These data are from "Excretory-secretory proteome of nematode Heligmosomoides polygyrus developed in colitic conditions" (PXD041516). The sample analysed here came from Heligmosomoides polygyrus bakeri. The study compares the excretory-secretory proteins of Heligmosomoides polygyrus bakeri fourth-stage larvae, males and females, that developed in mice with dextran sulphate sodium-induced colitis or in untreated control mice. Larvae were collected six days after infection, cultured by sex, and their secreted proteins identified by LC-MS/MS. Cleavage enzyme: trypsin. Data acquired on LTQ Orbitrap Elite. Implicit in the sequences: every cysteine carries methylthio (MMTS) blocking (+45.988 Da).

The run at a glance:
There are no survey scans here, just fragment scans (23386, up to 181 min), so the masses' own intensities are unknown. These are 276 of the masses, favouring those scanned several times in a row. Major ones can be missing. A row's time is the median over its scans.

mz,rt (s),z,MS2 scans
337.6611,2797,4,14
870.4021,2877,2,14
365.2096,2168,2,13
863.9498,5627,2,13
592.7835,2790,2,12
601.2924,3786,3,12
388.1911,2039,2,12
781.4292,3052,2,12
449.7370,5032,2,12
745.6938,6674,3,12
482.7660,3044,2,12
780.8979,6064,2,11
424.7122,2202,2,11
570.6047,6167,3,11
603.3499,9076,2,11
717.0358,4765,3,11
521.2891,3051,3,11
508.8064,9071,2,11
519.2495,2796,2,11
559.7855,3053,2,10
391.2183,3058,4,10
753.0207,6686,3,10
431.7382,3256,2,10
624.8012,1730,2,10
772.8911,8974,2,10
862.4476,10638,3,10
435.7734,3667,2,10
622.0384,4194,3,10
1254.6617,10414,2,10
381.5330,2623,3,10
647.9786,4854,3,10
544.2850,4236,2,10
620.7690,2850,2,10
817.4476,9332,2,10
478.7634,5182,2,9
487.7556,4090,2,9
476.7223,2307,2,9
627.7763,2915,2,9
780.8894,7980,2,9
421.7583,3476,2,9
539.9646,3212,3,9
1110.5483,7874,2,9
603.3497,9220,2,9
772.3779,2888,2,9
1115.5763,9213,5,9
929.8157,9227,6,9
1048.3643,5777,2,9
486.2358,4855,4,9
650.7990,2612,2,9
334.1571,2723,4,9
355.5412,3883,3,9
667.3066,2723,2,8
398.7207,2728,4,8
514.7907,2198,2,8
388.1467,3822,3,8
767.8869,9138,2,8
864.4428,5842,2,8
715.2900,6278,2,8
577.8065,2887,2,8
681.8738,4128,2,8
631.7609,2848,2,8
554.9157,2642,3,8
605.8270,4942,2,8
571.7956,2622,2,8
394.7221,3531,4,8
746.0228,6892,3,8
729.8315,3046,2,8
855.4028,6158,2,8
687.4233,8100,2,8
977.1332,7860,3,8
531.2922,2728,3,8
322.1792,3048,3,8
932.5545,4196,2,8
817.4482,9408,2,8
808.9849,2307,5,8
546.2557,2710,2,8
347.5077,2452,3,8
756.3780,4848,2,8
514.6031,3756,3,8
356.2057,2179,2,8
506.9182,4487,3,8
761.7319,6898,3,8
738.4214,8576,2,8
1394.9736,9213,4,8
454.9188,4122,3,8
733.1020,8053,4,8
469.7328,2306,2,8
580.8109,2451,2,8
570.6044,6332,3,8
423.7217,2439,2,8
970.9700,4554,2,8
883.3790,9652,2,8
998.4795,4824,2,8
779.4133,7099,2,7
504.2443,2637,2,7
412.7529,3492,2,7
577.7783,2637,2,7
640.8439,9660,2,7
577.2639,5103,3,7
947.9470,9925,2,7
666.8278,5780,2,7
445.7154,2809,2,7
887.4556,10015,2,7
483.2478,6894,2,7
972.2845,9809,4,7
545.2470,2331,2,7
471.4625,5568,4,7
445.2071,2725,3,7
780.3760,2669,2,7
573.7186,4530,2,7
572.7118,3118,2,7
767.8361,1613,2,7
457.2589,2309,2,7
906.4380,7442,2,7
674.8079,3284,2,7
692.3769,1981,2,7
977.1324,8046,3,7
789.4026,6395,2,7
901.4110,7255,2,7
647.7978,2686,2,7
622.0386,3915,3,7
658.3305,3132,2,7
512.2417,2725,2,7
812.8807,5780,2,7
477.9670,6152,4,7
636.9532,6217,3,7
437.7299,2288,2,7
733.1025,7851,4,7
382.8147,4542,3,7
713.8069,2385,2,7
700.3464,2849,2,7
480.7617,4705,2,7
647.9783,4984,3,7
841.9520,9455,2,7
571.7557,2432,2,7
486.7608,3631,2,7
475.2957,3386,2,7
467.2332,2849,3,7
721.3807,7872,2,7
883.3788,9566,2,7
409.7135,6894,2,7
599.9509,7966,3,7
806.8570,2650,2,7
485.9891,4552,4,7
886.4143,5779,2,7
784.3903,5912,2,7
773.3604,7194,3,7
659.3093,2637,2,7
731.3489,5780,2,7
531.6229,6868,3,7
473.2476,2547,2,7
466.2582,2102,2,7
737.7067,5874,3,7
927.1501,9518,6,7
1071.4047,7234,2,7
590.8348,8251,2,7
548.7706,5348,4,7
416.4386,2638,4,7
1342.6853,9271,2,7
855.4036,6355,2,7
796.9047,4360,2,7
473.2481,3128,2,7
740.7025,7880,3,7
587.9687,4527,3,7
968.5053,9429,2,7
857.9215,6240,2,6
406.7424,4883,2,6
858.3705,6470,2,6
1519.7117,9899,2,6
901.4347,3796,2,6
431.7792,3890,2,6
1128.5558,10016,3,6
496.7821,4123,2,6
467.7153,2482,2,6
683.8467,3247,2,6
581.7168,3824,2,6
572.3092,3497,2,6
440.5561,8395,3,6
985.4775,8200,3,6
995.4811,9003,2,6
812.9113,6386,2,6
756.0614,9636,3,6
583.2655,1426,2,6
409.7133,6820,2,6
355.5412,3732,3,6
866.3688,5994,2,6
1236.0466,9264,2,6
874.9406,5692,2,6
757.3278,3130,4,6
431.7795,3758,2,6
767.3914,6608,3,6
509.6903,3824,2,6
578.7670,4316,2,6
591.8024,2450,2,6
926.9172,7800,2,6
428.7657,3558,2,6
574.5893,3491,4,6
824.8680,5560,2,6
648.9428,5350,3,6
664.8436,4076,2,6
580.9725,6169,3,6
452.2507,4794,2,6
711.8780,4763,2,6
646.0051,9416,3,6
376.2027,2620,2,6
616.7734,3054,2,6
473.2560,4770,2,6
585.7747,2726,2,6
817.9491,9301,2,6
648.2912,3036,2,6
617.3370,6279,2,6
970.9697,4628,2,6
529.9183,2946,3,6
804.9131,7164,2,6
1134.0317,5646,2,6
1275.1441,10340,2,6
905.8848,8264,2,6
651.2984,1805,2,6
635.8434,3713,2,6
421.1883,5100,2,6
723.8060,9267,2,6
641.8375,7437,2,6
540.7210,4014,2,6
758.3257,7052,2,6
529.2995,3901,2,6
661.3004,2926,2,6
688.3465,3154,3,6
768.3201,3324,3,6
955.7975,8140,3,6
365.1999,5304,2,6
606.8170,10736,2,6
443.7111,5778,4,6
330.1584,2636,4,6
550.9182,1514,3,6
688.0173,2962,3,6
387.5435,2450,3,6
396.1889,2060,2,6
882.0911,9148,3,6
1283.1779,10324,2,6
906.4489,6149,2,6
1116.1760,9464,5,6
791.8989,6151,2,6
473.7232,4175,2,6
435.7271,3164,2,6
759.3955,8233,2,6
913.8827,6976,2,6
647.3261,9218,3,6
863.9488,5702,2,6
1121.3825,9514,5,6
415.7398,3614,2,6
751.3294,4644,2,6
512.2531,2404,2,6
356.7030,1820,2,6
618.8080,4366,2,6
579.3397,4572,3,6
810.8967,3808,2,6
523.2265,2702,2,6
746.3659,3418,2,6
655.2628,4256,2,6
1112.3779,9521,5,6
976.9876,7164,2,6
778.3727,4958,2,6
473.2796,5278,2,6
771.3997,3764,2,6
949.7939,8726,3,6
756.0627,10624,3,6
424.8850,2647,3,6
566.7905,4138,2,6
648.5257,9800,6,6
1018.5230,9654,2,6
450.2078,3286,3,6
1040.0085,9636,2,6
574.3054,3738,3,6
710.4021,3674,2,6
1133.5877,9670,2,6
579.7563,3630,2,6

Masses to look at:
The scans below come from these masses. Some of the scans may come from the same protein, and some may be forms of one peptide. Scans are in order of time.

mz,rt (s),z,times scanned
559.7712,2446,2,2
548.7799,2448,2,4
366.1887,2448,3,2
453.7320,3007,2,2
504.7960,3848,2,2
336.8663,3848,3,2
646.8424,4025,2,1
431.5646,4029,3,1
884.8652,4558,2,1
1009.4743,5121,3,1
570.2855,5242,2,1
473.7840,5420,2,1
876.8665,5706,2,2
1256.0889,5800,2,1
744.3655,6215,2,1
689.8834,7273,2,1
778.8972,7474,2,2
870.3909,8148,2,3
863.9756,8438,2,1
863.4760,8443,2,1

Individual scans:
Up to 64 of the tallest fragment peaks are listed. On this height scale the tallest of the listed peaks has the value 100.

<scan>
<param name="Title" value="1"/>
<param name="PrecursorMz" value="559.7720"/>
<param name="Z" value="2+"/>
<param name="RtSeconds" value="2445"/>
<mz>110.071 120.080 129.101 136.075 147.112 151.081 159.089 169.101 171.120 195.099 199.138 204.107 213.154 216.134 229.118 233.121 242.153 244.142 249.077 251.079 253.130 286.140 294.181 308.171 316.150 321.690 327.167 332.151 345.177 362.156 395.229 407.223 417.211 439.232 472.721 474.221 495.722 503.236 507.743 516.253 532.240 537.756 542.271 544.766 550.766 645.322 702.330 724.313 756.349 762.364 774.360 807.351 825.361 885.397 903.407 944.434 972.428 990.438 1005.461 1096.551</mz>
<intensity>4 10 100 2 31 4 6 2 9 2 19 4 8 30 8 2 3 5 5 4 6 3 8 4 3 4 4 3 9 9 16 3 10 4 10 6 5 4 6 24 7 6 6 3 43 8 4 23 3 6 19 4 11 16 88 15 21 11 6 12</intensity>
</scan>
Suggested sequence: SKEEIDTFK with a sodium ion in place of a proton (+21.982 Da) (unlocalised)
P(correct): 0.90
Assignments: Imm-F at 120.080, y(1)-H2O+ at 129.101, y(1)+ at 147.112, b(2)+ at 216.134, y(2)+ at 294.181, b(3)-H2O+ at 327.167, b(3)+ at 345.177, y(3)+ at 395.229, b(4)+ at 474.221, y(8)-NH3++ at 507.743, y(8)++ at 516.253, y(4)+ at 532.240, precursor-H2O++ at 550.766, y(5)+ at 645.322, b(6)+ at 724.313, y(6)-H2O+ at 756.349, y(6)+ at 774.360, b(7)-H2O+ at 807.351, b(7)+ at 825.361, y(7)-H2O+ at 885.397, y(7)+ at 903.407, a(8)+ at 944.434, b(8)+ at 972.428

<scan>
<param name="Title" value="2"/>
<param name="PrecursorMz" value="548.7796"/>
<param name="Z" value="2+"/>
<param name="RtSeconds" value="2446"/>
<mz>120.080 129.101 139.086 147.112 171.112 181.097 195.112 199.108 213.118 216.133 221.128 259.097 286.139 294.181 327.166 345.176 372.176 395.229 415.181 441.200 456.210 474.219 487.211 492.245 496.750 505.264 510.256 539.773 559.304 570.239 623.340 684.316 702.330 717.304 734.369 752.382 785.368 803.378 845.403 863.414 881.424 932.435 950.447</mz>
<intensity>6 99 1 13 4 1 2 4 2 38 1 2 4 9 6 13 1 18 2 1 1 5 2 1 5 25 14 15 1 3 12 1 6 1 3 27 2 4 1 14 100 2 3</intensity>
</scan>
Compared with scan 1, the neutral mass is about 21.98 Da lighter. Recurring here: scan 1's b(2)+, b(3)+, b(4)+, y(1)+, y(2)+ and y(3)+. Shifted by that mass: that scan's b(6)+ to 702.330, b(7)+ to 803.378, b(8)+ to 950.447, y(4)+ to 510.256, y(5)+ to 623.340.
Suggested sequence: SKEEIDTFK
P(correct): 0.99
Assignments: Imm-F at 120.080, y(1)-H2O+ at 129.101, y(1)+ at 147.112, b(2)-NH3+ at 199.108, b(2)+ at 216.133, y(2)+ at 294.181, b(3)-H2O+ at 327.166, b(3)+ at 345.176, EEI internal at 372.176, y(3)+ at 395.229, b(4)-H2O+ at 456.210, b(4)+ at 474.219, y(4)-H2O+ at 492.245, y(8)-NH3++ at 496.750, y(8)++ at 505.264, y(4)+ at 510.256, precursor-H2O++ at 539.773, y(5)+ at 623.340, b(6)-H2O+ at 684.316, b(6)+ at 702.330, y(6)-H2O+ at 734.369, y(6)+ at 752.382, b(7)-H2O+ at 785.368, b(7)+ at 803.378, y(7)-H2O+ at 863.414, y(7)+ at 881.424, b(8)-H2O+ at 932.435, b(8)+ at 950.447

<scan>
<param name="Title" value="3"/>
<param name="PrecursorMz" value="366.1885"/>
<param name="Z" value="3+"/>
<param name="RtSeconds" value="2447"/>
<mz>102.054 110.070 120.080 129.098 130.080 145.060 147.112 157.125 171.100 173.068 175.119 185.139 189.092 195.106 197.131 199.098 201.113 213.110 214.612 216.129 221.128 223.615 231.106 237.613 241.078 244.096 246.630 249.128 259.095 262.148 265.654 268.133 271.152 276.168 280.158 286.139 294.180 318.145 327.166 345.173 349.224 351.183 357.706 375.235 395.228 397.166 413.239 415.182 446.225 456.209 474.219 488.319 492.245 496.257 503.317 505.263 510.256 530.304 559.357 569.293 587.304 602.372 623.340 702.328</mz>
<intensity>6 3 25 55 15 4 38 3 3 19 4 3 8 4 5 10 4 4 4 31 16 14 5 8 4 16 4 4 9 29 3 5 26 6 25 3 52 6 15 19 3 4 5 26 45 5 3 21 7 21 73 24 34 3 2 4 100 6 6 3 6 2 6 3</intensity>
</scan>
Same neutral mass as scan 2, at another charge and at about the same time. Recurring here: scan 2's b(4)+, b(6)+, y(1)+, y(2)+, y(3)+, y(4)+, y(5)+ and y(8)++.
Suggested sequence: SKEEIDTFK
P(correct): 0.99
Assignments: Imm-E at 102.054, Imm-F at 120.080, y(1)+ at 147.112, b(4)++ at 237.613, y(4)-H2O++ at 246.630, y(2)-H2O+ at 276.168, y(2)+ at 294.180, b(3)-H2O+ at 327.166, b(3)+ at 345.173, y(3)+ at 395.228, a(4)+ at 446.225, b(4)-H2O+ at 456.209, b(4)+ at 474.219, y(4)-H2O+ at 492.245, y(8)-H2O++ at 496.257, y(8)++ at 505.263, y(4)+ at 510.256, b(5)-H2O+ at 569.293, b(5)+ at 587.304, y(5)+ at 623.340, b(6)+ at 702.328

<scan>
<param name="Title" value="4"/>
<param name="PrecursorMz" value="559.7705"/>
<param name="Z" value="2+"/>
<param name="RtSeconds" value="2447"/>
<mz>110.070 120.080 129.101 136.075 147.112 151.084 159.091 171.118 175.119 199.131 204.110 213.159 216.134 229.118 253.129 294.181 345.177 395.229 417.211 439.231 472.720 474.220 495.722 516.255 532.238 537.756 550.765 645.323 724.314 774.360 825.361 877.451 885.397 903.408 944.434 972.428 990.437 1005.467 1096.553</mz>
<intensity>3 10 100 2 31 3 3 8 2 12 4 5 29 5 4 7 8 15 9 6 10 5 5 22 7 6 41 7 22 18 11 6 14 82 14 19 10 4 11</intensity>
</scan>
The same precursor as scan 1 and at about the same time. The peaks in common include that scan's y(1)+, y(2)+, y(3)+, y(4)+, y(5)+, y(6)+, y(7)+ and y(8)++.
Suggested sequence: SKEEIDTFK with a sodium ion in place of a proton (+21.982 Da); the site is not settled
P(correct): 0.90
Assignments: Imm-F at 120.080, y(1)-H2O+ at 129.101, y(1)+ at 147.112, b(2)+ at 216.134, y(2)+ at 294.181, b(3)+ at 345.177, y(3)+ at 395.229, b(4)+ at 474.220, y(8)++ at 516.255, y(4)+ at 532.238, precursor-H2O++ at 550.765, y(5)+ at 645.323, b(6)+ at 724.314, y(6)+ at 774.360, b(7)+ at 825.361, y(7)-H2O+ at 885.397, y(7)+ at 903.408, a(8)+ at 944.434, b(8)+ at 972.428

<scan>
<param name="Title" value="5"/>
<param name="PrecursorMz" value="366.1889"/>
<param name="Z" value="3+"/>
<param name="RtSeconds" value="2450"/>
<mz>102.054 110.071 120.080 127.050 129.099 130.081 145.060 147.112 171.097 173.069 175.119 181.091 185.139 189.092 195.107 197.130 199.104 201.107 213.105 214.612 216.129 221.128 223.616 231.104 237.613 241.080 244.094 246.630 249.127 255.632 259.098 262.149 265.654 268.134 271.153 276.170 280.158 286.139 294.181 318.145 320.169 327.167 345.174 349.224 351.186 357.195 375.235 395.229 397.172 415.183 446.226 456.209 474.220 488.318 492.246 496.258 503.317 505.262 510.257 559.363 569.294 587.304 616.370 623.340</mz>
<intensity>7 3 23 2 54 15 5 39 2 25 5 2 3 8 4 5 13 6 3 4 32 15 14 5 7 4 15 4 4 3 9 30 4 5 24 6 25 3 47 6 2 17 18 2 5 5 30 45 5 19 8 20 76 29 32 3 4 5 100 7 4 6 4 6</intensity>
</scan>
Same neutral mass as scan 2, at another charge and at about the same time. Shared peaks include that scan's b(3)+, b(4)+, y(1)+, y(2)+, y(3)+, y(4)+, y(5)+ and y(8)++.
Suggested sequence: SKEEIDTFK
P(correct): 0.99
Assignments: Imm-E at 102.054, Imm-F at 120.080, y(1)+ at 147.112, b(4)++ at 237.613, y(4)++ at 255.632, y(2)-H2O+ at 276.170, y(2)+ at 294.181, b(3)-H2O+ at 327.167, b(3)+ at 345.174, y(3)+ at 395.229, a(4)+ at 446.226, b(4)-H2O+ at 456.209, b(4)+ at 474.220, y(4)-H2O+ at 492.246, y(8)-H2O++ at 496.258, y(8)++ at 505.262, y(4)+ at 510.257, b(5)-H2O+ at 569.294, b(5)+ at 587.304, y(5)+ at 623.340

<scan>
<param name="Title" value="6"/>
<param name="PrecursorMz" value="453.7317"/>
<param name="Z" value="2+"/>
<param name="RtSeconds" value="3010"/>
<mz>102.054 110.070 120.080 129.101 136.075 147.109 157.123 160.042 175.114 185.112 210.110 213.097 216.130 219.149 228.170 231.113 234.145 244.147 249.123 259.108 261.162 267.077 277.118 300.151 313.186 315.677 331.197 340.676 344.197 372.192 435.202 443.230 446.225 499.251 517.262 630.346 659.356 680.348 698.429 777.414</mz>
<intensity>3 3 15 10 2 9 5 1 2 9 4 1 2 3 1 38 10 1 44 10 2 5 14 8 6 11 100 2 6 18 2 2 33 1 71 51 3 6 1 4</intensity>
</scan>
Suggested sequence: EFLADPSK
P(correct): 0.99
Assignments: a(1)+ at 102.054, Imm-F at 120.080, y(1)-H2O+ at 129.101, y(2)+ at 234.145, a(2)+ at 249.123, b(2)-H2O+ at 259.108, FL internal at 261.162, b(2)+ at 277.118, y(3)-H2O+ at 313.186, y(6)++ at 315.677, y(3)+ at 331.197, b(3)-H2O+ at 372.192, b(4)-H2O+ at 443.230, y(4)+ at 446.225, y(5)-H2O+ at 499.251, y(5)+ at 517.262, y(6)+ at 630.346, y(7)+ at 777.414

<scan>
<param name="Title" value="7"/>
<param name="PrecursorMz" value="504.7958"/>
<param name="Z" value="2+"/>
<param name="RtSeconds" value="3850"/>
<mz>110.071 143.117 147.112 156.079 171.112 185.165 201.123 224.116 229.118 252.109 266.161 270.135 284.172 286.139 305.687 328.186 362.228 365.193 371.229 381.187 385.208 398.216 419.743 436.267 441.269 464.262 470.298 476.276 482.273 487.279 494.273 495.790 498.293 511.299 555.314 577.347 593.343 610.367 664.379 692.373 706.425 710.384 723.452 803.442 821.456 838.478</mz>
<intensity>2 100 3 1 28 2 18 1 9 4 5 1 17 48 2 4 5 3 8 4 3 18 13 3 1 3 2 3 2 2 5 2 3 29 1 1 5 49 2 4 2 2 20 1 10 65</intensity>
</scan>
Suggested sequence: GIDIVLNHK
P(correct): 0.99
Assignments: Imm-H at 110.071, a(2)+ at 143.117, y(1)+ at 147.112, b(2)+ at 171.112, ID-CO internal at 201.123, NH-CO internal at 224.116, ID internal at 229.118, NH internal at 252.109, y(2)-H2O+ at 266.161, y(2)+ at 284.172, b(3)+ at 286.139, y(5)++ at 305.687, DIV internal at 328.186, y(6)++ at 362.228, LNH internal at 365.193, y(3)-NH3+ at 381.187, y(3)+ at 398.216, y(7)++ at 419.743, IDIV internal at 441.269, VLNH internal at 464.262, a(5)+ at 470.298, y(4)-NH3+ at 494.273, precursor-H2O++ at 495.790, b(5)+ at 498.293, y(4)+ at 511.299, y(5)-NH3+ at 593.343, y(5)+ at 610.367, y(6)-NH3+ at 706.425, y(6)+ at 723.452, y(7)-NH3+ at 821.456, y(7)+ at 838.478

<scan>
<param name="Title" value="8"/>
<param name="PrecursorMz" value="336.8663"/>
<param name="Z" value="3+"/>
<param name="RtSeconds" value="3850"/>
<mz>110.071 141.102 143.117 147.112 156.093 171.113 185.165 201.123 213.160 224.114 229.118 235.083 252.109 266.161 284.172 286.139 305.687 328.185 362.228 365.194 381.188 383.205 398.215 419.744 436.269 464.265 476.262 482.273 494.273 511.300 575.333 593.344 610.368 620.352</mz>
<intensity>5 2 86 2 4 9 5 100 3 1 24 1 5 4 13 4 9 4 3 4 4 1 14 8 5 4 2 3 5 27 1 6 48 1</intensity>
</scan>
Same neutral mass as scan 7, at another charge and at about the same time. The peaks in common include scan 7's y(1)+, y(2)+, y(3)+, y(4)+, y(5)+, y(5)++, y(6)++ and y(7)++.
Suggested sequence: GIDIVLNHK
P(correct): 0.99
Assignments: Imm-H at 110.071, a(2)+ at 143.117, y(1)+ at 147.112, b(2)+ at 171.113, IV-CO internal at 185.165, ID-CO internal at 201.123, IV internal at 213.160, NH-CO internal at 224.114, ID internal at 229.118, NH internal at 252.109, y(2)-H2O+ at 266.161, y(2)+ at 284.172, b(3)+ at 286.139, y(5)++ at 305.687, DIV internal at 328.185, y(6)++ at 362.228, LNH internal at 365.194, y(3)-NH3+ at 381.188, y(3)+ at 398.215, y(7)++ at 419.744, VLNH internal at 464.265, y(4)-NH3+ at 494.273, y(4)+ at 511.300, y(5)-NH3+ at 593.344, y(5)+ at 610.368

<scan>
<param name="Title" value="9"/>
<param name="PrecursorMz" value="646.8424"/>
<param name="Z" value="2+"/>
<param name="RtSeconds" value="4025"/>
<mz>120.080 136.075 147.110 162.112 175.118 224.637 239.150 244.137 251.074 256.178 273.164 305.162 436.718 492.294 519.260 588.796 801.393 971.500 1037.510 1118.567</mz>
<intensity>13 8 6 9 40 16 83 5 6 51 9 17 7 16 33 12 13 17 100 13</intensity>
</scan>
Suggested sequence: VRPSMTEAVFR
P(correct): 0.99
Assignments: Imm-F at 120.080, y(1)+ at 175.118, b(2)-NH3+ at 239.150, b(2)+ at 256.178, y(2)-NH3+ at 305.162, b(8)++ at 436.718, y(4)+ at 492.294, y(9)++ at 519.260, y(10)-NH3++ at 588.796, b(7)+ at 801.393, b(9)+ at 971.500, y(9)+ at 1037.510, b(10)+ at 1118.567

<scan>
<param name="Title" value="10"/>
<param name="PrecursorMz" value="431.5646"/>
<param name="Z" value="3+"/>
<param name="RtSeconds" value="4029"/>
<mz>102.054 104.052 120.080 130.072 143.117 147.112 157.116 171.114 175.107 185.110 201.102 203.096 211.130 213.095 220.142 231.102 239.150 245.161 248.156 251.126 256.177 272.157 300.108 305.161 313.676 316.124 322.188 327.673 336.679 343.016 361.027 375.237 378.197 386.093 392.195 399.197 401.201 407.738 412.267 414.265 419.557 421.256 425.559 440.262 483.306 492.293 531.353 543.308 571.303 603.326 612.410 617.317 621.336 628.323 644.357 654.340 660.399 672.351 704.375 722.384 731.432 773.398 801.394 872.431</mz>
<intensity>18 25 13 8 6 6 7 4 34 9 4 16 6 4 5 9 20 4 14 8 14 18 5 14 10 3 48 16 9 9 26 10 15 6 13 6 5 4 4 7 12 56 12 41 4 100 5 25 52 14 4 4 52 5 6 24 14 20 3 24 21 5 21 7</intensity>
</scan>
The same neutral mass as scan 9, in a different charge state and at about the same time. The peaks in common include scan 9's b(2)+, b(7)+ and y(4)+.
Suggested sequence: VRPSMTEAVFR
P(correct): 0.99
Assignments: Imm-E at 102.054, Imm-M at 104.052, b(2)-NH3++ at 120.080, AV-CO internal at 143.117, AV internal at 171.114, y(3)++ at 211.130, b(2)-NH3+ at 239.150, b(2)+ at 256.177, y(2)-NH3+ at 305.161, y(2)+ at 322.188, b(6)-H2O++ at 327.673, b(6)++ at 336.679, b(7)-H2O++ at 392.195, b(7)++ at 401.201, a(4)+ at 412.267, y(3)+ at 421.256, precursor-H2O+++ at 425.559, b(4)+ at 440.262, y(4)+ at 492.293, a(5)+ at 543.308, b(5)+ at 571.303, y(5)-H2O+ at 603.326, y(5)+ at 621.336, a(6)+ at 644.357, b(6)-H2O+ at 654.340, b(6)+ at 672.351, y(6)-H2O+ at 704.375, y(6)+ at 722.384, a(7)+ at 773.398, b(7)+ at 801.394, b(8)+ at 872.431

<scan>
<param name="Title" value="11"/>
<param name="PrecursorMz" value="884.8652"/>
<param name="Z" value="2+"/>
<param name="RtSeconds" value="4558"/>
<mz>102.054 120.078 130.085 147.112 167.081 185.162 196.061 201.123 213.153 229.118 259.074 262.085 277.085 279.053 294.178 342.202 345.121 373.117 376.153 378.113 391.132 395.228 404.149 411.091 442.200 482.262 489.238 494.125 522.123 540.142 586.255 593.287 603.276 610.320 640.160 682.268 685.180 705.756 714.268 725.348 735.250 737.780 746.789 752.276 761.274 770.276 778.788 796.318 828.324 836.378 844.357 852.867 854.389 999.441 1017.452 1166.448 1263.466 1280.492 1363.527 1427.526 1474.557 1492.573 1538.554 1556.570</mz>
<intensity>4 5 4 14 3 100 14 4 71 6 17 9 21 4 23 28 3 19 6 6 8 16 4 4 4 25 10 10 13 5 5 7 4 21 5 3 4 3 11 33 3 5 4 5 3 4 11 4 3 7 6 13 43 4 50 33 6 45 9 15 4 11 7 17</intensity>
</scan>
Suggested sequence: LVEM[Oxidation]NCYEDQSTFK
P(correct): 0.99
Assignments: Imm-E at 102.054, y(1)-NH3+ at 130.085, y(1)+ at 147.112, a(2)+ at 185.162, VE-CO internal at 201.123, VE internal at 229.118, EM[Oxidation]-H2O internal at 259.074, M[Oxidation]N internal at 262.085, EM[Oxidation] internal at 277.085, y(2)+ at 294.178, b(3)+ at 342.202, VEM[Oxidation] internal at 376.153, y(3)+ at 395.228, y(4)+ at 482.262, b(4)+ at 489.238, b(5)-NH3+ at 586.255, y(5)-NH3+ at 593.287, b(5)+ at 603.276, y(5)+ at 610.320, y(11)-CH4SO++ at 682.268, y(11)-NH3++ at 705.756, y(11)++ at 714.268, y(6)+ at 725.348, b(6)-NH3+ at 735.250, y(12)-CH4SO++ at 746.789, b(6)+ at 752.276, y(12)-NH3++ at 770.276, y(12)++ at 778.788, y(13)-CH4SO++ at 796.318, y(13)++ at 828.324, y(7)-H2O+ at 836.378, precursor-CH4SO++ at 852.867, y(7)+ at 854.389, y(8)-H2O+ at 999.441, y(8)+ at 1017.452, y(9)+ at 1166.448, y(10)-NH3+ at 1263.466, y(10)+ at 1280.492, y(11)-CH4SO+ at 1363.527, y(11)+ at 1427.526, y(12)-CH4SO+ at 1492.573, y(12)-H2O+ at 1538.554, y(12)+ at 1556.570

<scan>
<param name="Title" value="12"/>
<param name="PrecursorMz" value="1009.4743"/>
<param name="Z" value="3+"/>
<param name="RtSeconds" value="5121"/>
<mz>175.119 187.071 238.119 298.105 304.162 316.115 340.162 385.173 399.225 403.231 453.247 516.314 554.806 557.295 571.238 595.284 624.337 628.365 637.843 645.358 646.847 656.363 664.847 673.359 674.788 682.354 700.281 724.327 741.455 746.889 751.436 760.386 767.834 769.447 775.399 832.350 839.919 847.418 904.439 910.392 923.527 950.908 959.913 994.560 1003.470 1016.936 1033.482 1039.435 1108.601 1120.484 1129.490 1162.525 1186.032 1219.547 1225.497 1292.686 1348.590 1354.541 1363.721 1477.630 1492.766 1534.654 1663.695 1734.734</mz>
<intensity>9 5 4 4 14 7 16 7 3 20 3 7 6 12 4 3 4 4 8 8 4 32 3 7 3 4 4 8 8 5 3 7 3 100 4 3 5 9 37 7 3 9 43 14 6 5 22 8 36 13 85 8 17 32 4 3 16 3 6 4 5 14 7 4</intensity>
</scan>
Suggested sequence: KEGEIVLPGANPSAEGEEGEEGSDEIVER
P(correct): 0.99
Assignments: y(1)+ at 175.119, EG internal at 187.071, EGE-H2O internal at 298.105, y(2)+ at 304.162, EGE internal at 316.115, PGAN internal at 340.162, PSAE internal at 385.173, GEIV internal at 399.225, y(3)+ at 403.231, y(4)+ at 516.314, b(11)++ at 554.806, b(5)+ at 557.295, PSAEGE internal at 571.238, a(6)+ at 628.365, b(13)-H2O++ at 637.843, y(5)+ at 645.358, b(13)++ at 646.847, b(6)+ at 656.363, b(14)-H2O++ at 673.359, a(7)+ at 741.455, b(15)++ at 746.889, b(7)-H2O+ at 751.436, y(6)+ at 760.386, y(14)++ at 767.834, b(7)+ at 769.447, b(16)++ at 775.399, y(15)++ at 832.350, b(17)++ at 839.919, y(7)+ at 847.418, y(8)+ at 904.439, b(9)+ at 923.527, y(18)-H2O++ at 950.908, y(18)++ at 959.913, b(10)+ at 994.560, precursor-H2O+++ at 1003.470, y(19)++ at 1016.936, y(9)+ at 1033.482, b(11)+ at 1108.601, y(22)-H2O++ at 1120.484, y(22)++ at 1129.490, y(10)+ at 1162.525, y(23)++ at 1186.032, y(11)+ at 1219.547, b(13)+ at 1292.686, y(12)+ at 1348.590, b(14)+ at 1363.721, y(13)+ at 1477.630, b(15)+ at 1492.766, y(14)+ at 1534.654, y(15)+ at 1663.695, y(16)+ at 1734.734

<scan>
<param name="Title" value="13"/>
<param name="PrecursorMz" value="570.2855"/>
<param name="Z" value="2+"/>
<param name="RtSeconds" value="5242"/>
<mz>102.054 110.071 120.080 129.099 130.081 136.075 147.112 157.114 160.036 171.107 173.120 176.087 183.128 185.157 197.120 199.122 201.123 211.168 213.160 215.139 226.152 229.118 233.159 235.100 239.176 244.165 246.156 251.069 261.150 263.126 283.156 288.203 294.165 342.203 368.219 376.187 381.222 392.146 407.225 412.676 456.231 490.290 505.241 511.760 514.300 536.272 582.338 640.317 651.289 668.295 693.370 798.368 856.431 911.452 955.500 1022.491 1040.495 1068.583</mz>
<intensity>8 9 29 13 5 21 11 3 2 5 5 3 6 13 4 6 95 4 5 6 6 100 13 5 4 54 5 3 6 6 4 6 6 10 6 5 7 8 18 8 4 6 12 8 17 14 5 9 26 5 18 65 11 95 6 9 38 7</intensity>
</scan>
Suggested sequence: VELFDEYPK
P(correct): 0.99
Assignments: Imm-E at 102.054, Imm-F at 120.080, Imm-Y at 136.075, y(1)+ at 147.112, a(2)+ at 201.123, b(2)+ at 229.118, y(2)+ at 244.165, b(3)+ at 342.203, LFD internal at 376.187, FDE internal at 392.146, y(3)+ at 407.225, y(7)++ at 456.231, y(4)+ at 536.272, y(6)+ at 798.368, y(7)+ at 911.452, y(8)-H2O+ at 1022.491, y(8)+ at 1040.495

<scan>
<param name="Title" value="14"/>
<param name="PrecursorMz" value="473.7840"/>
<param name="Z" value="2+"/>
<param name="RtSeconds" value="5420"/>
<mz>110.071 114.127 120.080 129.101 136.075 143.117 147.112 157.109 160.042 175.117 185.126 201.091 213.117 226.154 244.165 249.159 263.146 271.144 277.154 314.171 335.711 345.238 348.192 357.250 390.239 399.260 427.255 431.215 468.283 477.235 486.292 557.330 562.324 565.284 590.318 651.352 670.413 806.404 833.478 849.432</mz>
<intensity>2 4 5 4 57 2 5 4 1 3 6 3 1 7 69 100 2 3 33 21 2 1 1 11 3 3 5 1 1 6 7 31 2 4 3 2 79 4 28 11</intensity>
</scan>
Suggested sequence: LYLAELPK
P(correct): 0.99
Assignments: y(1)-H2O+ at 129.101, Imm-Y at 136.075, y(1)+ at 147.112, LA internal at 185.126, y(2)-H2O+ at 226.154, y(2)+ at 244.165, a(2)+ at 249.159, b(2)+ at 277.154, LAE internal at 314.171, y(6)++ at 335.711, YLA internal at 348.192, y(3)+ at 357.250, b(3)+ at 390.239, LAEL internal at 427.255, y(4)-H2O+ at 468.283, YLAE internal at 477.235, y(4)+ at 486.292, y(5)+ at 557.330, a(5)+ at 562.324, b(5)+ at 590.318, y(6)+ at 670.413, y(7)+ at 833.478

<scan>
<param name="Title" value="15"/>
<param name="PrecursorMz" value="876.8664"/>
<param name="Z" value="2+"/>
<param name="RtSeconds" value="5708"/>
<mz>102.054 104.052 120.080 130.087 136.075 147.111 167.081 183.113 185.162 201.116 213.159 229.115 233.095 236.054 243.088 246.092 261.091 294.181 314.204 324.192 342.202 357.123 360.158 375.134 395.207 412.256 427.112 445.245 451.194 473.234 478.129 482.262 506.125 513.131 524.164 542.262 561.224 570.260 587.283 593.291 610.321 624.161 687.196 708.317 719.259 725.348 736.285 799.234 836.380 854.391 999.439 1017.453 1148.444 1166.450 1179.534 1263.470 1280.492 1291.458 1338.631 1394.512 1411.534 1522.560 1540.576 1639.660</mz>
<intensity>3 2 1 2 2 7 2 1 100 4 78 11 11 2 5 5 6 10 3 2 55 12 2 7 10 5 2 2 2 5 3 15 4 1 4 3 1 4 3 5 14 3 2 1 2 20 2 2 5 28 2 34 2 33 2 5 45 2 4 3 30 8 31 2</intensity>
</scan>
Against scan 11, the neutral mass is about 16.00 Da lighter. Recurring here: that scan's y(2)+, y(4)+, y(5)+, y(6)+, y(7)+, y(8)+, y(9)+ and y(10)+. Moved by the same mass: that scan's b(5)+ to 587.283, b(6)+ to 736.285, y(11)+ to 1411.534, y(12)+ to 1540.576.
Suggested sequence: LVEMNCYEDQSTFK
P(correct): 0.99
Assignments: Imm-E at 102.054, Imm-M at 104.052, Imm-F at 120.080, y(1)-NH3+ at 130.087, Imm-Y at 136.075, y(1)+ at 147.111, a(2)+ at 185.162, b(2)+ at 213.159, EM-CO internal at 233.095, MN internal at 246.092, EM internal at 261.091, y(2)+ at 294.181, a(3)+ at 314.204, b(3)-H2O+ at 324.192, b(3)+ at 342.202, EMN-H2O internal at 357.123, VEM internal at 360.158, EMN internal at 375.134, NCY internal at 427.112, y(4)+ at 482.262, b(5)-NH3+ at 570.260, b(5)+ at 587.283, y(5)-NH3+ at 593.291, y(5)+ at 610.321, y(6)-NH3+ at 708.317, b(6)-NH3+ at 719.259, y(6)+ at 725.348, b(6)+ at 736.285, y(7)-H2O+ at 836.380, y(7)+ at 854.391, y(8)-H2O+ at 999.439, y(8)+ at 1017.453, y(9)-H2O+ at 1148.444, y(9)+ at 1166.450, y(10)-NH3+ at 1263.470, y(10)+ at 1280.492, y(11)-NH3+ at 1394.512, y(11)+ at 1411.534, y(12)-H2O+ at 1522.560, y(12)+ at 1540.576, y(13)+ at 1639.660

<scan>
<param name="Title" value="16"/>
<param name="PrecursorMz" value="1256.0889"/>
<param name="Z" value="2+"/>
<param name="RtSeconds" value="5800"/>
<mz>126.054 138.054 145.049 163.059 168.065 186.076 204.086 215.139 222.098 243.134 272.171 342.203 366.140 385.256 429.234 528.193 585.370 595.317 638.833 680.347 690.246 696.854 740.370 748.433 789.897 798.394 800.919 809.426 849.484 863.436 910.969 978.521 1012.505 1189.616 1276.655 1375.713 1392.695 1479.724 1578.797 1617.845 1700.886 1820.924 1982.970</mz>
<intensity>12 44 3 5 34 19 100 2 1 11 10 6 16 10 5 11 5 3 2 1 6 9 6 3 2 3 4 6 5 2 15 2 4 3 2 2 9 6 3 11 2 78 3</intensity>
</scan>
Suggested sequence: LEVSPN[Glycan:HexNAc2Hex3]ETYSILPR as its M+1 isotope
P(correct): 0.90
Assignments: ox HexNAc fragment at 138.054, ox HexNAc-2H2O at 168.065, ox HexNAc-H2O at 186.076, ox HexNAc at 204.086, a(2)+ at 215.139, b(2)+ at 243.134, y(2)+ at 272.171, b(3)+ at 342.203, ox HexHexNAc at 366.140, y(3)+ at 385.256, b(4)+ at 429.234, ox Hex2HexNAc at 528.193, y(5)+ at 585.370, y(10)++ at 595.317, y(11)++ at 638.833, y(6)+ at 748.433, Y0++ at 809.426, y(7)+ at 849.484, Y1++ at 910.969, y(8)+ at 978.521, Y2++ at 1012.505, y(10)+ at 1189.616, y(11)+ at 1276.655, y(12)+ at 1375.713, Y0+ at 1617.845, Y1+ at 1820.924

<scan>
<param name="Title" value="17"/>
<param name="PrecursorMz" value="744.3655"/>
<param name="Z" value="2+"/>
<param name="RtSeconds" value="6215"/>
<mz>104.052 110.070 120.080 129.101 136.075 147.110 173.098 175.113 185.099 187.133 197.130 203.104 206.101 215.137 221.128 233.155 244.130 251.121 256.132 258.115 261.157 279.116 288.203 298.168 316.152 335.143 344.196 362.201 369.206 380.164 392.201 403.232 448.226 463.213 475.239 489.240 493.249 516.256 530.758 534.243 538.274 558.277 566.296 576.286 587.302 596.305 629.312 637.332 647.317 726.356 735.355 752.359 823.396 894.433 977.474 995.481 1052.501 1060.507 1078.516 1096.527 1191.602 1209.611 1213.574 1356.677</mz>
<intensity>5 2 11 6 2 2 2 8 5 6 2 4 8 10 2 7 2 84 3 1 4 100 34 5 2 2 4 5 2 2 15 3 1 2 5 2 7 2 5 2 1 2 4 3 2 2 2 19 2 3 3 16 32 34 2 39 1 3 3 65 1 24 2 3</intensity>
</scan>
Suggested sequence: MFITTAADAYDLR
P(correct): 0.99
Assignments: Imm-M at 104.052, Imm-F at 120.080, Imm-Y at 136.075, IT-H2O internal at 197.130, TT internal at 203.104, IT internal at 215.137, TAA internal at 244.130, a(2)+ at 251.121, b(2)+ at 279.116, y(2)+ at 288.203, b(3)+ at 392.201, y(3)+ at 403.232, b(4)-H2O+ at 475.239, y(9)-H2O++ at 489.240, b(4)+ at 493.249, y(4)+ at 566.296, b(5)-H2O+ at 576.286, y(11)-H2O++ at 596.305, y(5)+ at 637.332, b(6)-H2O+ at 647.317, precursor-H2O++ at 735.355, y(6)+ at 752.359, y(7)+ at 823.396, y(8)+ at 894.433, y(9)-H2O+ at 977.474, y(9)+ at 995.481, y(10)-H2O+ at 1078.516, y(10)+ at 1096.527, y(11)-H2O+ at 1191.602, y(11)+ at 1209.611, y(12)+ at 1356.677

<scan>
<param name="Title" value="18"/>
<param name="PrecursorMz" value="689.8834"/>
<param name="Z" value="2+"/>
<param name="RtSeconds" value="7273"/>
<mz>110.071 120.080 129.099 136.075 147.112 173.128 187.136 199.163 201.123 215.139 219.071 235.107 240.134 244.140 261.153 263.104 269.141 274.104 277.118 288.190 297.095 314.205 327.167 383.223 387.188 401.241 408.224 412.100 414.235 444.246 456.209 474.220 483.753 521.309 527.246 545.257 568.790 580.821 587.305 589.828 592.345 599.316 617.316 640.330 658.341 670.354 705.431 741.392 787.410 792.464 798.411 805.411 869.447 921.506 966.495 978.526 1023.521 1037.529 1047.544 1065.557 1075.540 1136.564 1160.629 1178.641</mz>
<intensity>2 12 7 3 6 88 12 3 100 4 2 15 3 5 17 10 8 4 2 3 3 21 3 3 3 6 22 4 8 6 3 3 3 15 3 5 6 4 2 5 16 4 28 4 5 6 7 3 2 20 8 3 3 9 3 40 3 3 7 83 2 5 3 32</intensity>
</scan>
Suggested sequence: SLLSGESLALFNK
P(correct): 0.99
Assignments: Imm-F at 120.080, y(1)+ at 147.112, a(2)+ at 173.128, b(2)+ at 201.123, y(2)+ at 261.153, SGE internal at 274.104, b(3)+ at 314.205, b(4)-H2O+ at 383.223, LSGE internal at 387.188, b(4)+ at 401.241, y(3)+ at 408.224, y(4)+ at 521.309, y(11)-H2O++ at 580.821, b(6)+ at 587.305, y(11)++ at 589.828, y(5)+ at 592.345, y(6)+ at 705.431, b(8)+ at 787.410, y(7)+ at 792.464, y(8)+ at 921.506, y(9)+ at 978.526, y(10)-H2O+ at 1047.544, y(10)+ at 1065.557, y(11)-H2O+ at 1160.629, y(11)+ at 1178.641

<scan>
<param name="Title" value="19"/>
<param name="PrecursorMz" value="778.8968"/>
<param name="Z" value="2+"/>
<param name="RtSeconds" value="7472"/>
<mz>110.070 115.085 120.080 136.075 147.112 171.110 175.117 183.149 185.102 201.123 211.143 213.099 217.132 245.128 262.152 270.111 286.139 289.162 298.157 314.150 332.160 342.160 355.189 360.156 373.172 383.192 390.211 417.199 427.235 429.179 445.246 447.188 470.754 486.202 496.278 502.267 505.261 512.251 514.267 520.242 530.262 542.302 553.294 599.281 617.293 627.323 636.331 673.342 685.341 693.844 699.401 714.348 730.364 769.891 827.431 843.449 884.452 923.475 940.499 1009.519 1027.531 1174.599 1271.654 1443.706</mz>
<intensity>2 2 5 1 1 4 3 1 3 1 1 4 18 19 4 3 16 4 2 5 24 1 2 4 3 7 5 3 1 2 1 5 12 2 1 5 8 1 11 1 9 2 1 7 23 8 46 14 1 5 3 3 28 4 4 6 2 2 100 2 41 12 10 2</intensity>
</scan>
Suggested sequence: LGDPFSPLGPWTNR
P(correct): 0.99
Assignments: Imm-F at 120.080, b(2)+ at 171.110, y(1)+ at 175.117, PL-CO internal at 183.149, PL internal at 211.143, PF-CO internal at 217.132, PF internal at 245.128, GDP internal at 270.111, b(3)+ at 286.139, y(2)+ at 289.162, PFS-H2O internal at 314.150, PFS internal at 332.160, DPF internal at 360.156, b(4)+ at 383.192, y(3)+ at 390.211, FSPL internal at 445.246, DPFS internal at 447.188, y(8)++ at 470.754, a(5)+ at 502.267, y(9)-H2O++ at 505.261, b(5)-H2O+ at 512.251, y(9)++ at 514.267, b(5)+ at 530.262, PFSPL internal at 542.302, b(6)-H2O+ at 599.281, b(6)+ at 617.293, y(11)-H2O++ at 627.323, y(11)++ at 636.331, y(5)+ at 673.342, y(12)++ at 693.844, b(7)+ at 714.348, y(6)+ at 730.364, precursor-H2O++ at 769.891, b(8)+ at 827.431, y(7)+ at 843.449, b(9)+ at 884.452, y(8)-NH3+ at 923.475, y(8)+ at 940.499, y(9)-H2O+ at 1009.519, y(9)+ at 1027.531, y(10)+ at 1174.599, y(11)+ at 1271.654, y(13)+ at 1443.706

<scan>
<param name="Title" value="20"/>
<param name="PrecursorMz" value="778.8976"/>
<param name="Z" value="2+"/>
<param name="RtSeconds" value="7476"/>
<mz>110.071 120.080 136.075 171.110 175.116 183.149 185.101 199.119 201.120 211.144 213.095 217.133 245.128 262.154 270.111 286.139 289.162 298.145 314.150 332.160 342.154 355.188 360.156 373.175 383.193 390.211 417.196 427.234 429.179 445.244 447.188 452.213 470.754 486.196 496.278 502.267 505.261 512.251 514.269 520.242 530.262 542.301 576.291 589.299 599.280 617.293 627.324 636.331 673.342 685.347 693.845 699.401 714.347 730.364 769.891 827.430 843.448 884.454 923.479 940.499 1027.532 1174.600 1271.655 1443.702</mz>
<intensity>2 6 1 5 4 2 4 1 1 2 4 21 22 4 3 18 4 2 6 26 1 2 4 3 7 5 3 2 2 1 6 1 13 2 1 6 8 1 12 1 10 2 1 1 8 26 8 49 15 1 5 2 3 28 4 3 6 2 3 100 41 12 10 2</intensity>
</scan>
Same precursor as scan 19 and at about the same time. Recurring here: scan 19's y(8)++, y(9)+, y(9)++, y(10)+, y(11)+, y(11)++, y(12)++ and y(13)+.
Suggested sequence: LGDPFSPLGPWTNR
P(correct): 0.99
Assignments: Imm-F at 120.080, PL-CO internal at 183.149, PL internal at 211.144, PF-CO internal at 217.133, PF internal at 245.128, b(3)+ at 286.139, y(2)+ at 289.162, PFS-H2O internal at 314.150, PFS internal at 332.160, DPF internal at 360.156, b(4)+ at 383.193, y(3)+ at 390.211, FSPL internal at 445.244, DPFS internal at 447.188, y(8)++ at 470.754, a(5)+ at 502.267, y(9)-H2O++ at 505.261, b(5)-H2O+ at 512.251, y(9)++ at 514.269, b(5)+ at 530.262, PFSPL internal at 542.301, y(4)+ at 576.291, a(6)+ at 589.299, b(6)-H2O+ at 599.280, b(6)+ at 617.293, y(11)-H2O++ at 627.324, y(11)++ at 636.331, y(5)+ at 673.342, y(12)++ at 693.845, b(7)+ at 714.347, y(6)+ at 730.364, precursor-H2O++ at 769.891, b(8)+ at 827.430, y(7)+ at 843.448, b(9)+ at 884.454, y(8)-NH3+ at 923.479, y(8)+ at 940.499, y(9)+ at 1027.532, y(10)+ at 1174.600, y(11)+ at 1271.655, y(13)+ at 1443.702

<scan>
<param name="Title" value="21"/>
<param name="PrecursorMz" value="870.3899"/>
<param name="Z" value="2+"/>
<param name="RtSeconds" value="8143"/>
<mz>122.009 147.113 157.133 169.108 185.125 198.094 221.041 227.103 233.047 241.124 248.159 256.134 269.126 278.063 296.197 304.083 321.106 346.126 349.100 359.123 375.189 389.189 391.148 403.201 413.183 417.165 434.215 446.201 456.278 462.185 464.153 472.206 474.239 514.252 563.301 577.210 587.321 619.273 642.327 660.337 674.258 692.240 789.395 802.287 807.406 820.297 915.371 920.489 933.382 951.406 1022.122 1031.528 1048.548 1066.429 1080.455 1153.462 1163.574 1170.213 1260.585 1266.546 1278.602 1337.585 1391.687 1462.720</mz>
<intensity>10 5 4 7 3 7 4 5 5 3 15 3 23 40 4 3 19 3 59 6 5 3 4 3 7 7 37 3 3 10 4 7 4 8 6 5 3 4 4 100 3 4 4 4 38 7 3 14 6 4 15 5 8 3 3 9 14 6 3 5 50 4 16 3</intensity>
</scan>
Suggested sequence: AGCAIDDQLFPEWTK
P(correct): 0.99
Assignments: y(1)+ at 147.113, CA internal at 221.041, PE internal at 227.103, y(2)+ at 248.159, b(3)+ at 278.063, a(4)+ at 321.106, b(4)+ at 349.100, DDQ internal at 359.123, GCAI internal at 391.148, PEW internal at 413.183, b(5)+ at 462.185, IDDQ internal at 472.206, b(6)+ at 577.210, y(5)-H2O+ at 642.327, y(5)+ at 660.337, b(7)+ at 692.240, y(6)-H2O+ at 789.395, b(8)-H2O+ at 802.287, y(6)+ at 807.406, b(8)+ at 820.297, b(9)-H2O+ at 915.371, y(7)+ at 920.489, b(9)+ at 933.382, y(8)-NH3+ at 1031.528, y(8)+ at 1048.548, b(10)+ at 1080.455, y(9)+ at 1163.574, y(10)-H2O+ at 1260.585, y(10)+ at 1278.602, y(11)+ at 1391.687, y(12)+ at 1462.720

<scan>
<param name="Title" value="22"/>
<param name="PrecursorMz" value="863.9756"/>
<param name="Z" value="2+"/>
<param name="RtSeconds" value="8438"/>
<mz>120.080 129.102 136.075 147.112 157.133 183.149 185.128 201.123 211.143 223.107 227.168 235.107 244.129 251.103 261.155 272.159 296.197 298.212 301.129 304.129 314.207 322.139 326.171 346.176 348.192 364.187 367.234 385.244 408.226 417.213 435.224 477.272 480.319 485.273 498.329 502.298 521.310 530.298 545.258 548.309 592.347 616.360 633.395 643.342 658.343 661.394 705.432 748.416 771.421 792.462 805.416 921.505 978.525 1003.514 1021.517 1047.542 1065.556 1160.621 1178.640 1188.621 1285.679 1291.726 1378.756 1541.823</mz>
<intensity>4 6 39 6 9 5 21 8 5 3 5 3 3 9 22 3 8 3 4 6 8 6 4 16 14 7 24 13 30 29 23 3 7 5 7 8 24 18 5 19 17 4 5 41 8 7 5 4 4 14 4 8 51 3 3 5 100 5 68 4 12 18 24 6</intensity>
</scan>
Suggested sequence: LAYSLLSGESLALFNK as its M+1 isotope
P(correct): 0.99
Assignments: Imm-F at 120.080, y(1)-H2O+ at 129.102, Imm-Y at 136.075, y(1)+ at 147.112, a(2)+ at 157.133, b(2)+ at 185.128, SL internal at 201.123, YS-CO internal at 223.107, AY internal at 235.107, y(2)-NH3+ at 244.129, YS internal at 251.103, y(2)+ at 261.155, SLA internal at 272.159, SLL-H2O internal at 296.197, LAL internal at 298.212, AYS-H2O internal at 304.129, SLL internal at 314.207, AYS internal at 322.139, YSL-H2O internal at 346.176, b(3)+ at 348.192, YSL internal at 364.187, SLAL internal at 385.244, y(3)+ at 408.226, b(4)-H2O+ at 417.213, b(4)+ at 435.224, YSLL internal at 477.272, y(4)+ at 521.310, b(5)-H2O+ at 530.298, b(5)+ at 548.309, y(5)+ at 592.347, a(6)+ at 633.395, b(6)+ at 661.394, y(6)+ at 705.432, b(7)+ at 748.416, y(14)++ at 771.421, y(7)+ at 792.462, y(8)+ at 921.505, y(9)+ at 978.525, b(10)-H2O+ at 1003.514, b(10)+ at 1021.517, y(10)-H2O+ at 1047.542, y(10)+ at 1065.556, y(11)-H2O+ at 1160.621, y(11)+ at 1178.640, y(12)+ at 1291.726, y(13)+ at 1378.756, y(14)+ at 1541.823

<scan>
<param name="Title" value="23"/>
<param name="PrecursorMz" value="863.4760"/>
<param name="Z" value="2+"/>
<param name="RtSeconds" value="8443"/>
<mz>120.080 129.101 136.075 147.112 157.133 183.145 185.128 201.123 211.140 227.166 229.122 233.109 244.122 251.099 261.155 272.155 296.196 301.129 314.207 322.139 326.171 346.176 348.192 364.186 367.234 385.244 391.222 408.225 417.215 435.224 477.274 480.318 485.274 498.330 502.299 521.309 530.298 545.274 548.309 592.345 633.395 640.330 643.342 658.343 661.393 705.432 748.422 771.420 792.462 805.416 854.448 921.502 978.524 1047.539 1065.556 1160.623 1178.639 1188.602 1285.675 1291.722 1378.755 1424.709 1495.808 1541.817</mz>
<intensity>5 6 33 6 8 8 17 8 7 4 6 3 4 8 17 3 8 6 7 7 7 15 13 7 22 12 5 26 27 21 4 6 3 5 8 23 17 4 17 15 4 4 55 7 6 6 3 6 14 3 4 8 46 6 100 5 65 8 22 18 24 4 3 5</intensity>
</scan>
Against scan 18, this peptide measures about 347.19 Da heavier. Shared peaks include that scan's y(4)+, y(5)+, y(6)+, y(7)+, y(8)+, y(9)+, y(10)+ and y(11)+. Moved by the same mass: that scan's b(2)+ to 548.309 (b(5)+ here), b(3)+ to 661.393 (b(6)+ here), b(4)+ to 748.422 (b(7)+ here).
Suggested sequence: LAYSLLSGESLALFNK
P(correct): 0.99
Assignments: Imm-F at 120.080, y(1)-H2O+ at 129.101, Imm-Y at 136.075, y(1)+ at 147.112, a(2)+ at 157.133, b(2)+ at 185.128, SL internal at 201.123, y(2)+ at 261.155, SLL-H2O internal at 296.196, SLL internal at 314.207, AYS internal at 322.139, YSL-H2O internal at 346.176, b(3)+ at 348.192, YSL internal at 364.186, SLAL internal at 385.244, y(3)+ at 408.225, b(4)-H2O+ at 417.215, b(4)+ at 435.224, YSLL internal at 477.274, y(4)+ at 521.309, b(5)-H2O+ at 530.298, b(5)+ at 548.309, y(5)+ at 592.345, a(6)+ at 633.395, b(6)+ at 661.393, y(6)+ at 705.432, b(7)+ at 748.422, y(14)++ at 771.420, y(7)+ at 792.462, y(8)+ at 921.502, y(9)+ at 978.524, y(10)-H2O+ at 1047.539, y(10)+ at 1065.556, y(11)-H2O+ at 1160.623, y(11)+ at 1178.639, y(12)+ at 1291.722, y(13)+ at 1378.755, y(14)+ at 1541.817

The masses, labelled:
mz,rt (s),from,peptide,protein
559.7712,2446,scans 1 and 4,"SKEEIDTFK and a sodium ion in place of a proton (+21.982 Da), position not fixed by the fragments",Large ribosomal subunit protein uL10 (A0A183F257)
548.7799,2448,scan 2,SKEEIDTFK,Large ribosomal subunit protein uL10 (A0A183F257)
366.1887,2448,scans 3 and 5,SKEEIDTFK,Large ribosomal subunit protein uL10 (A0A183F257)
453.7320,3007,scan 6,EFLADPSK,Large ribosomal subunit protein uL10 (A0A183F257)
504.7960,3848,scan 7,GIDIVLNHK,Large ribosomal subunit protein uL10 (A0A183F257)
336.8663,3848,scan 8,GIDIVLNHK,Large ribosomal subunit protein uL10 (A0A183F257)
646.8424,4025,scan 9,VRPSMTEAVFR,ZP domain-containing protein (A0A3P8AGS5)
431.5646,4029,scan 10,VRPSMTEAVFR,ZP domain-containing protein (A0A3P8AGS5)
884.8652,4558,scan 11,LVEM[Oxidation]NCYEDQSTFK,Large ribosomal subunit protein uL10 (A0A183F257)
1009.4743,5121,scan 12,KEGEIVLPGANPSAEGEEGEEGSDEIVER,Large ribosomal subunit protein uL10 (A0A183F257)
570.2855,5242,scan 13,VELFDEYPK,Large ribosomal subunit protein uL10 (A0A183F257)
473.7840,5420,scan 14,LYLAELPK,DUF148 domain-containing protein (A0A183FGL7)
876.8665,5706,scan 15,LVEMNCYEDQSTFK,Large ribosomal subunit protein uL10 (A0A183F257)
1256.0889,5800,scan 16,LEVSPN[Glycan:HexNAc2Hex3]ETYSILPR as its M+1 isotope,ZP domain-containing protein (A0A3P8AGS5)
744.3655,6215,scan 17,MFITTAADAYDLR,ZP domain-containing protein (A0A3P8AGS5)
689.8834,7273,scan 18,SLLSGESLALFNK,DUF148 domain-containing protein (A0A183FGL7)
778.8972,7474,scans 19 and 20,LGDPFSPLGPWTNR,DUF148 domain-containing protein (A0A183FGL7)
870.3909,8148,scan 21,AGCAIDDQLFPEWTK,ZP domain-containing protein (A0A3P8AGS5)
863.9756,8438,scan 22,LAYSLLSGESLALFNK as its M+1 isotope,DUF148 domain-containing protein (A0A183FGL7)
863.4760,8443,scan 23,LAYSLLSGESLALFNK,DUF148 domain-containing protein (A0A183FGL7)

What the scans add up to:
- Scans 1, 2, 3, 4, 5, 6, 7, 8, 11, 12, 13 and 15: 6 peptides of Large ribosomal subunit protein uL10 (HPBE_LOCUS182, A0A183F257). These scans cover residues 18-26, 267-274, 368-419 and 439-447 of its 511 residues.
- Scans 9, 10, 16, 17 and 21: 4 peptides of ZP domain-containing protein (HPBE_LOCUS13415, A0A3P8AGS5). These scans cover residues 390-402, 461-474 and 493-518 of its 690 residues.
- Scans 14, 18, 19, 20, 22 and 23: 4 peptides of DUF148 domain-containing protein (HPBE_LOCUS5814, A0A183FGL7). These scans cover residues 21-34, 132-147 and 186-193 of its 272 residues.